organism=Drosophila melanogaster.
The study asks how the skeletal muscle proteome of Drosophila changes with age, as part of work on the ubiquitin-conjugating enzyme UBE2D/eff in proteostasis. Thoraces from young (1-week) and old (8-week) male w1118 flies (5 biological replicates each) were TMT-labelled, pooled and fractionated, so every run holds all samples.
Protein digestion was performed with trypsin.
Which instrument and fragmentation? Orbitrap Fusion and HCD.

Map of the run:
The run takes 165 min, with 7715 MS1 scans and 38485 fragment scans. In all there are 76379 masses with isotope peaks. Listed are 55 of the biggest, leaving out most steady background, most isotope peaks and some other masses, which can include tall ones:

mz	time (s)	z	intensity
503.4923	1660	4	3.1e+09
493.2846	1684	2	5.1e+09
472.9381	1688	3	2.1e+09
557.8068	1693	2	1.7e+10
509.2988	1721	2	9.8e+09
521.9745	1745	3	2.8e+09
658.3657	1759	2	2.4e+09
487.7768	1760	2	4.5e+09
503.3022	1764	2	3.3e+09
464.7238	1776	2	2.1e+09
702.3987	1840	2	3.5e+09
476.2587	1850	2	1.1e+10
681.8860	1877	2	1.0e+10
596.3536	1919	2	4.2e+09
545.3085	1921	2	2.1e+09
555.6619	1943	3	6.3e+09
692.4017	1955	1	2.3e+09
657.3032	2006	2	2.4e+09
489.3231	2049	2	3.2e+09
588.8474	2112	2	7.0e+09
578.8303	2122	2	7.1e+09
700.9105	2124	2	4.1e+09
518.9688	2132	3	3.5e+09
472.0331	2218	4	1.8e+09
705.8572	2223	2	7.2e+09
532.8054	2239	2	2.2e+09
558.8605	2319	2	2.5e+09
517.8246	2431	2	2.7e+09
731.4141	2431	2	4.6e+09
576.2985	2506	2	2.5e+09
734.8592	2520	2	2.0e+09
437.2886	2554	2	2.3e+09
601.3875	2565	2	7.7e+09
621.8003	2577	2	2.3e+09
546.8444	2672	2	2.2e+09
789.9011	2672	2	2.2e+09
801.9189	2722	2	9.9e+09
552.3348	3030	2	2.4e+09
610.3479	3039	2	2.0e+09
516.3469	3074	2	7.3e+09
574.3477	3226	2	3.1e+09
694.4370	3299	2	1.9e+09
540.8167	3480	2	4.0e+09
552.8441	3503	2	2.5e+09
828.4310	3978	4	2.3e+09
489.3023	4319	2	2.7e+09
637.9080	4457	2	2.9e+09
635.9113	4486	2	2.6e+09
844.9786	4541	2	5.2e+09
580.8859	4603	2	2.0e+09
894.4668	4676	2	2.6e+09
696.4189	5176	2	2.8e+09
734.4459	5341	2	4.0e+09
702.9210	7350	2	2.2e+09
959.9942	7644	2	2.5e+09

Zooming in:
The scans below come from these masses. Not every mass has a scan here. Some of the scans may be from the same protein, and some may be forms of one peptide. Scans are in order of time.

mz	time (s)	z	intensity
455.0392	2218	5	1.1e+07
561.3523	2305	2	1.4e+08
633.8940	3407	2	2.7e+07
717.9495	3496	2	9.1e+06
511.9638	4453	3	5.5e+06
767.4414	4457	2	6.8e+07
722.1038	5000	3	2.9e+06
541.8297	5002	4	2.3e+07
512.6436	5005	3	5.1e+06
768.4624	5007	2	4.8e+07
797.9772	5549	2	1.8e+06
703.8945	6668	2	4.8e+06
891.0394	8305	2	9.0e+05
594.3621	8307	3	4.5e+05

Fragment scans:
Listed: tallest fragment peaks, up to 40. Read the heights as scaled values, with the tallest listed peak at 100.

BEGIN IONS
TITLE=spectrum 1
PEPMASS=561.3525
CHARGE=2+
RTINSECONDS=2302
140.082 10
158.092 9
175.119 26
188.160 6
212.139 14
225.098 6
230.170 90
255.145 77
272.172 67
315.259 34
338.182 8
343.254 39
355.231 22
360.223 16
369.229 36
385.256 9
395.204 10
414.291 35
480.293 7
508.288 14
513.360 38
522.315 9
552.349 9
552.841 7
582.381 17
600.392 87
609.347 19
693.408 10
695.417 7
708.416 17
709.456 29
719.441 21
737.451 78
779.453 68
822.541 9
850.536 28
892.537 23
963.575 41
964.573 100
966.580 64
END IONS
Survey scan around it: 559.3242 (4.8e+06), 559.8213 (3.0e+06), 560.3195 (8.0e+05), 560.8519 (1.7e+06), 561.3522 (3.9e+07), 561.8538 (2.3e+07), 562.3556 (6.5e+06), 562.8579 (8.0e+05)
ID: [+229.1629]-IAVSHIPR
How sure: 99%
Lower-ranked matches: none close
From: Globin (glob1, Q9U1K3)
Peak annotations: {"y1-NH3": 158.092, "y1": 175.119, "internal SH": 225.098, "intact tag": 230.170, "y2-NH3": 255.145, "y2": 272.172, "a1": 315.259, "internal SHI": 338.182, "b1": 343.254, "b5-H2O 2+": 360.223, "b5 2+": 369.229, "y3": 385.256, "internal AVSH": 395.204, "b2": 414.291, "b3": 513.360, "y4": 522.315, "precursor-H2O 2+": 552.349, "precursor-NH3 2+": 552.841, "b4-H2O": 582.381, "b4": 600.392, "y5": 609.347, "y6": 708.416, "a5": 709.456, "b5-H2O": 719.441, "b5": 737.451, "y7": 779.453, "a6": 822.541, "b6": 850.536}

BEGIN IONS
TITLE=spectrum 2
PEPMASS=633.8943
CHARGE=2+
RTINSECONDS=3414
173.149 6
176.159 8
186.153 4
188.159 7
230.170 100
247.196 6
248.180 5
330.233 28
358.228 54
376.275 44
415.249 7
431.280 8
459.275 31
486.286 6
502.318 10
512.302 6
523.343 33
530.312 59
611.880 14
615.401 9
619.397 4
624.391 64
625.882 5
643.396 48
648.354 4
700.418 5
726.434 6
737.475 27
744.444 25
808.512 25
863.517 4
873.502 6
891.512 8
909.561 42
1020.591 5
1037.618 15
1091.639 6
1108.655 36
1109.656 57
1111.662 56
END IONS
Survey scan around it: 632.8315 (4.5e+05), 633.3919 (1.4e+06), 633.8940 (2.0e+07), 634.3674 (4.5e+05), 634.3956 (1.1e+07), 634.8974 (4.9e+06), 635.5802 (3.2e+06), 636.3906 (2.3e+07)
ID: [+229.1629]-QTAITFK[+229.1629]
How sure: 99%
Lower-ranked matches: none close
From: Embryonic polarity protein dorsal (dl, P15330)
Peak annotations: {"intact tag": 230.170, "a1": 330.233, "b1": 358.228, "y1": 376.275, "a2": 431.280, "b2": 459.275, "a3": 502.318, "b3-H2O": 512.302, "y2": 523.343, "b3": 530.312, "a4": 615.401, "y3": 624.391, "b4": 643.396, "b5-H2O": 726.434, "y4": 737.475, "b5": 744.444, "y5": 808.512, "a6": 863.517, "b6-H2O": 873.502, "b6": 891.512, "y6": 909.561}

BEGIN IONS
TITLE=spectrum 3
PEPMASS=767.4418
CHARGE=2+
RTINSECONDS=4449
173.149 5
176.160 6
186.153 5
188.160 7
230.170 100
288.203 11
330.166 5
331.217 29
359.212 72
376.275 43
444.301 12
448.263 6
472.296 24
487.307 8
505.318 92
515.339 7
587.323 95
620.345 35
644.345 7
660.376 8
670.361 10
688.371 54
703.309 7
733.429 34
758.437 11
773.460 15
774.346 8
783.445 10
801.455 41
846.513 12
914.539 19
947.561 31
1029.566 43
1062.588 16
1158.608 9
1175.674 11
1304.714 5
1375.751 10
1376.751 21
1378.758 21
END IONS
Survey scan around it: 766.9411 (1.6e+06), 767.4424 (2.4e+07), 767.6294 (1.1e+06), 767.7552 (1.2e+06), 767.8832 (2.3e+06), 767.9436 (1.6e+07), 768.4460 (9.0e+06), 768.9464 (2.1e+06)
ID: [+229.1629]-EIDTIIDEK[+229.1629]
How sure: 99%
Lower-ranked matches: none close
From: Embryonic polarity protein dorsal (dl, P15330)
Peak annotations: {"intact tag": 230.170, "internal IDT": 330.166, "a1": 331.217, "b1": 359.212, "y1": 376.275, "a2": 444.301, "b2": 472.296, "y2-H2O": 487.307, "y2": 505.318, "b3": 587.323, "y3": 620.345, "a4": 660.376, "b4-H2O": 670.361, "b4": 688.371, "y4": 733.429, "precursor-H2O 2+": 758.437, "a5": 773.460, "b5-H2O": 783.445, "b5": 801.455, "y5": 846.513, "b6": 914.539, "y6": 947.561, "b7": 1029.566, "y7": 1062.588, "b8": 1158.608, "y8": 1175.674}

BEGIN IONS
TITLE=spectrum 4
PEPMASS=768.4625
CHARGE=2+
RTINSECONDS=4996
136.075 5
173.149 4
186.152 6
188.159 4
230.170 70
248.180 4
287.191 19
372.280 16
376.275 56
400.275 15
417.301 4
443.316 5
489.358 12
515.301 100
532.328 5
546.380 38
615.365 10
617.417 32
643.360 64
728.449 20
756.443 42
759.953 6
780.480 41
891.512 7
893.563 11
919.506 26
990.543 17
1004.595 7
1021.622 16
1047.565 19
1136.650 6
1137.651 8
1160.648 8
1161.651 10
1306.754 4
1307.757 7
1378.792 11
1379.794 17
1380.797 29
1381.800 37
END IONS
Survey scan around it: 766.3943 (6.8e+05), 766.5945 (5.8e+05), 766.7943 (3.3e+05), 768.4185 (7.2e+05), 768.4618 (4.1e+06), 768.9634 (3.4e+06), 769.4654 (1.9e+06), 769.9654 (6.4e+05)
ID: [+229.1629]-GLDQIYAGIK[+229.1629]
How sure: 99%
Lower-ranked matches: none close
From: Cuticular protein 49Ah (Cpr49Ah, A1Z8Z7)
Peak annotations: {"imm(Y)": 136.075, "intact tag": 230.170, "b1": 287.191, "a2": 372.280, "y1": 376.275, "b2": 400.275, "y2": 489.358, "b3": 515.301, "y3": 546.380, "a4": 615.365, "y4": 617.417, "b4": 643.360, "a5": 728.449, "b5": 756.443, "precursor-NH3 2+": 759.953, "y5": 780.480, "a6": 891.512, "y6": 893.563, "b6": 919.506, "b7": 990.543, "y7-NH3": 1004.595, "y7": 1021.622, "b8": 1047.565, "y8": 1136.650, "b9": 1160.648, "b9 M+1": 1161.651}

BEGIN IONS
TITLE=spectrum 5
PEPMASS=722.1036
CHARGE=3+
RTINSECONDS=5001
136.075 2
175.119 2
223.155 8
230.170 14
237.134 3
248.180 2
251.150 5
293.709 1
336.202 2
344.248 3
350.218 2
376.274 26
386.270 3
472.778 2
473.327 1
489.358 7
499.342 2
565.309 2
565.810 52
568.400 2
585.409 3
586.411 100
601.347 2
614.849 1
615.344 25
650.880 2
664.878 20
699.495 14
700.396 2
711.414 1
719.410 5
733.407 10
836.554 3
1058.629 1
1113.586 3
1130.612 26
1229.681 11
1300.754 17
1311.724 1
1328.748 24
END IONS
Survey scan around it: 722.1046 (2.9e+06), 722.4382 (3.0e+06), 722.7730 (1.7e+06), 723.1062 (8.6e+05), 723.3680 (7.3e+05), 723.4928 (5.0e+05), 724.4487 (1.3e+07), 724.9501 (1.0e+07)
ID: [+229.1629]-RPAYLNADVVHIPLK[+229.1629]
How sure: 99%
Lower-ranked matches: none close
From: Embryonic polarity protein dorsal (dl, P15330)
Peak annotations: {"imm(Y)": 136.075, "internal HI-CO": 223.155, "intact tag": 230.170, "internal VH": 237.134, "internal HI": 251.150, "y3 2+": 293.709, "internal VVH": 336.202, "internal VHI": 350.218, "y1": 376.274, "b1": 386.270, "b6 2+": 472.778, "y2": 489.358, "b8 2+": 565.810, "y3-H2O": 568.400, "y3": 586.411, "b9 2+": 615.344, "b10 2+": 664.878, "y4": 699.495, "b4-NH3": 700.396, "b11 2+": 733.407, "y5": 836.554, "b8-NH3": 1113.586, "b8": 1130.612, "b9": 1229.681, "a10": 1300.754, "b10-NH3": 1311.724, "b10": 1328.748}

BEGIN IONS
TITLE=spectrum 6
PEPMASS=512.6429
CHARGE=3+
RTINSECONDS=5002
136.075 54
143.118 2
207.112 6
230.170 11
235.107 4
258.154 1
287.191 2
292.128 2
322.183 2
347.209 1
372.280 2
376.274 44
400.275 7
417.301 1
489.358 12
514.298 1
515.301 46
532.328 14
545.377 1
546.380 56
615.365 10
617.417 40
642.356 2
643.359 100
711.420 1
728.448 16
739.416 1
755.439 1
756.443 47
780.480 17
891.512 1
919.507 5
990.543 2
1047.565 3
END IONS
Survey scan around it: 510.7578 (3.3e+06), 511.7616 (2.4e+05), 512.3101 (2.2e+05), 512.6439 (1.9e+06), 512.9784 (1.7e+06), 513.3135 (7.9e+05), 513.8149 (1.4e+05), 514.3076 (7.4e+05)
The same neutral mass as scan 4, at another charge and at about the same time. Shared peaks include scan 4's b6, b7, b8, y1, y2, y3, y4 and y5.
ID: [+229.1629]-GLDQIYAGIK[+229.1629]
How sure: 99%
Lower-ranked matches: none close
From: Cuticular protein 49Ah (Cpr49Ah, A1Z8Z7)
Peak annotations: {"imm(Y)": 136.075, "internal YA-CO": 207.112, "intact tag": 230.170, "internal YA": 235.107, "b1": 287.191, "internal YAG": 292.128, "a2": 372.280, "y1": 376.274, "b2": 400.275, "y2": 489.358, "b3": 515.301, "y3": 546.380, "a4": 615.365, "y4": 617.417, "b4": 643.359, "a5": 728.448, "b5-NH3": 739.416, "b5": 756.443, "y5": 780.480, "a6": 891.512, "b6": 919.507, "b7": 990.543, "b8": 1047.565}

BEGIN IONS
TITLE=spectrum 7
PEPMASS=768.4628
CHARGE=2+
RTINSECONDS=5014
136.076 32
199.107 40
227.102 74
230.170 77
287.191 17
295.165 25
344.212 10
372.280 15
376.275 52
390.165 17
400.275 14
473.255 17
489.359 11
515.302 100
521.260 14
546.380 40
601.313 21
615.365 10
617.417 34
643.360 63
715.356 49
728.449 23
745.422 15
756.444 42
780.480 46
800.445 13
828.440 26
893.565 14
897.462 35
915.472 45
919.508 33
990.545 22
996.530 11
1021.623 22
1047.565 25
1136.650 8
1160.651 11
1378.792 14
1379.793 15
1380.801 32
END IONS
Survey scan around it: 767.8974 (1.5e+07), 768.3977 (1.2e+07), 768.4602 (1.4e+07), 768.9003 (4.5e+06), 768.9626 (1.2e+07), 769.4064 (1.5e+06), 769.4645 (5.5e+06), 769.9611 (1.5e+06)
The same precursor as scan 4 and at about the same time. Recurring here: scan 4's y1, y2, y3, y4, y5, y6, y7 and y8.
ID: [+229.1629]-GLDQIYAGIK[+229.1629]
How sure: 99%
Lower-ranked matches: none close
From: Cuticular protein 49Ah (Cpr49Ah, A1Z8Z7)
Peak annotations: {"imm(Y)": 136.076, "intact tag": 230.170, "b1": 287.191, "a2": 372.280, "y1": 376.275, "b2": 400.275, "y2": 489.359, "b3": 515.302, "y3": 546.380, "a4": 615.365, "y4": 617.417, "b4": 643.360, "a5": 728.449, "b5": 756.444, "y5": 780.480, "y6": 893.565, "b6": 919.508, "b7": 990.545, "y7": 1021.623, "b8": 1047.565, "y8": 1136.650, "b9": 1160.651}

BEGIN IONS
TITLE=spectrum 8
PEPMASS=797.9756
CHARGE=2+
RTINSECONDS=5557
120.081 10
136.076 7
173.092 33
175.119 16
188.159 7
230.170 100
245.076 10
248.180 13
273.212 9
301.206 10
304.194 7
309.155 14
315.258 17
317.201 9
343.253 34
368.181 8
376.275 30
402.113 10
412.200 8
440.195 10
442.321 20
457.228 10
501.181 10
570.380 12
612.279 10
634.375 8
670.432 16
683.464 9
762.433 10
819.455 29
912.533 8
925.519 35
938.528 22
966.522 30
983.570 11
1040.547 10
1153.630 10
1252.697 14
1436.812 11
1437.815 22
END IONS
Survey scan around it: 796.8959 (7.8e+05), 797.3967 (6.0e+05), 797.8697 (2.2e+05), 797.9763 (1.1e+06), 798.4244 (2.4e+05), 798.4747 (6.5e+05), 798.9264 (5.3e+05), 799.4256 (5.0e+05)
ID: [+229.1629]-LVIDAGNAPINLR
How sure: 98%
Lower-ranked matches: none close
From: Juvenile hormone binding protein 12 (Jhbp12, Q9VC67)
Peak annotations: {"y1": 175.119, "intact tag": 230.170, "a1": 315.258, "b1": 343.253, "b2": 442.321, "b4": 670.432, "b7": 912.533, "y9": 925.519, "b8": 983.570, "y10": 1040.547, "y11": 1153.630, "y12": 1252.697}

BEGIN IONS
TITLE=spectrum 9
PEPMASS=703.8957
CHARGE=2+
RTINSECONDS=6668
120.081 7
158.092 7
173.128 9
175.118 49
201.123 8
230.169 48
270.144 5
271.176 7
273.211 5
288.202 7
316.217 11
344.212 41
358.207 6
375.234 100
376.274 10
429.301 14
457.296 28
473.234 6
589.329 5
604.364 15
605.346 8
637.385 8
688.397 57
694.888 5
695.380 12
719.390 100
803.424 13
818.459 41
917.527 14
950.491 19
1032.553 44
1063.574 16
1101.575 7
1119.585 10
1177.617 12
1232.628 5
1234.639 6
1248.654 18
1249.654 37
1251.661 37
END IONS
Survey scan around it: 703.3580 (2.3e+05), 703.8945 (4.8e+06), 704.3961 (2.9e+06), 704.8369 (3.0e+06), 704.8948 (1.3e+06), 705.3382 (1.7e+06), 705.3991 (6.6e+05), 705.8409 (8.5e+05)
ID: [+229.1629]-NLFDVVDSIR
How sure: 99%
Lower-ranked matches: none close
From: Focal adhesion kinase, isoform D (Fak, B7YZL9)
Peak annotations: {"imm(F)": 120.081, "y1-NH3": 158.092, "internal SI-CO": 173.128, "y1": 175.118, "internal SI": 201.123, "intact tag": 230.169, "y2-NH3": 271.176, "y2": 288.202, "a1": 316.217, "b1": 344.212, "y3-NH3": 358.207, "y3": 375.234, "a2": 429.301, "b2": 457.296, "y4-NH3": 473.234, "y5": 589.329, "b3": 604.364, "y6": 688.397, "precursor-H2O 2+": 694.888, "precursor-NH3 2+": 695.380, "b4": 719.390, "y7": 803.424, "b5": 818.459, "b6": 917.527, "y8": 950.491, "b7": 1032.553, "y9": 1063.574, "b8-H2O": 1101.575, "b8": 1119.585}

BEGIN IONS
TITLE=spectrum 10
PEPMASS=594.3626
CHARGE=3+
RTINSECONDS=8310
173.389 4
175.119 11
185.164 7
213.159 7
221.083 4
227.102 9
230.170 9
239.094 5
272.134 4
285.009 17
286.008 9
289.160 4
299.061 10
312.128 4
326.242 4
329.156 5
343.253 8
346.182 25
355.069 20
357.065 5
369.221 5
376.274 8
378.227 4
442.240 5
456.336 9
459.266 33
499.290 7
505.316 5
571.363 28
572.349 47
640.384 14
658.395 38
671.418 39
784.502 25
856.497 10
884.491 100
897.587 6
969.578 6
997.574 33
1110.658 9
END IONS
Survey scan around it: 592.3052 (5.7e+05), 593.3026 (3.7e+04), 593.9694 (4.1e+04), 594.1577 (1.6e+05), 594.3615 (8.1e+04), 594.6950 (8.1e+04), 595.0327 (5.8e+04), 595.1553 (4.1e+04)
ID: [+229.1629]-IIDSPEILVLIGNR
How sure: 99%
Lower-ranked matches: none close
From: P-type Cu(+) transporter (Q6IDF6)
Peak annotations: {"y1": 175.119, "internal LV-CO": 185.164, "internal LV": 213.159, "internal PE": 227.102, "intact tag": 230.170, "y2-NH3": 272.134, "y2": 289.160, "internal ILV": 326.242, "y3-NH3": 329.156, "b1": 343.253, "y3": 346.182, "y4-NH3": 442.240, "b2": 456.336, "y4": 459.266, "b3": 571.363, "y5": 572.349, "b4-H2O": 640.384, "b4": 658.395, "y6": 671.418, "y7": 784.502, "a6": 856.497, "b6": 884.491, "y8": 897.587, "a7": 969.578, "b7": 997.574, "b8": 1110.658}

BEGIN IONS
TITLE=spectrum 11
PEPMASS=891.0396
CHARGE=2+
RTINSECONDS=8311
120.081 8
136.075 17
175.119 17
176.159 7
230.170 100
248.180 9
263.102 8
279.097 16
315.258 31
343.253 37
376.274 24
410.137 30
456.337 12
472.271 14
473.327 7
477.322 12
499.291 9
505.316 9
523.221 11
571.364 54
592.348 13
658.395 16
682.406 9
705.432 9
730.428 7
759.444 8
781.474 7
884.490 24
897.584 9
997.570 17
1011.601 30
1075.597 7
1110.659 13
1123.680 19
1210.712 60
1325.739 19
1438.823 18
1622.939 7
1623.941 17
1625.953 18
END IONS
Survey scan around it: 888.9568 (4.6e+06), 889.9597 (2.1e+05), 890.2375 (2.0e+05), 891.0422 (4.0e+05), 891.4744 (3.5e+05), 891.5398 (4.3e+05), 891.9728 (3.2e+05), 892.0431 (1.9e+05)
The same neutral mass as scan 10, in a different charge state and at about the same time. Shared peaks include that scan's b2, b3, b4, b6, b7, b8, y1 and y8.
ID: [+229.1629]-IIDSPEILVLIGNR
How sure: 99%
Lower-ranked matches: none close
From: P-type Cu(+) transporter (Q6IDF6)
Peak annotations: {"y1": 175.119, "intact tag": 230.170, "a1": 315.258, "b1": 343.253, "b2": 456.337, "b3": 571.364, "b4": 658.395, "b6": 884.490, "y8": 897.584, "b7": 997.570, "b8": 1110.659, "y10": 1123.680, "y11": 1210.712, "y12": 1325.739, "y13": 1438.823}

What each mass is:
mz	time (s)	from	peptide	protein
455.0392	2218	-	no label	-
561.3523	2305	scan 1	[+229.1629]-IAVSHIPR	glob1
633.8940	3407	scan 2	[+229.1629]-QTAITFK[+229.1629]	dl
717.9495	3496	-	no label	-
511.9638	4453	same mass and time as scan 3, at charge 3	[+229.1629]-EIDTIIDEK[+229.1629]	dl
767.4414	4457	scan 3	[+229.1629]-EIDTIIDEK[+229.1629]	dl
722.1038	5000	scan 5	[+229.1629]-RPAYLNADVVHIPLK[+229.1629]	dl
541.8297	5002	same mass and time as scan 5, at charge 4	[+229.1629]-RPAYLNADVVHIPLK[+229.1629]	dl
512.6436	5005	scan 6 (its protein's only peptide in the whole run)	[+229.1629]-GLDQIYAGIK[+229.1629]	Cpr49Ah (rests on one peptide)
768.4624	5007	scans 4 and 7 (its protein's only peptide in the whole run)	[+229.1629]-GLDQIYAGIK[+229.1629]	Cpr49Ah (rests on one peptide)
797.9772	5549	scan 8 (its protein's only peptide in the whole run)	[+229.1629]-LVIDAGNAPINLR	Jhbp12 (rests on one peptide)
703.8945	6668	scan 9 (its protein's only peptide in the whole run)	[+229.1629]-NLFDVVDSIR	Fak (rests on one peptide)
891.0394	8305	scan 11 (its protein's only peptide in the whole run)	[+229.1629]-IIDSPEILVLIGNR	P-type Cu(+) transporter (Q6IDF6) (rests on one peptide)
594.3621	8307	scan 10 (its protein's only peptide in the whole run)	[+229.1629]-IIDSPEILVLIGNR	P-type Cu(+) transporter (Q6IDF6) (rests on one peptide)

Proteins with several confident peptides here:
- Scans 2, 3 and 5: 3 peptides of Embryonic polarity protein dorsal (dl, P15330). These scans cover residues 283-289, 502-510 and 853-867 of its 999 residues.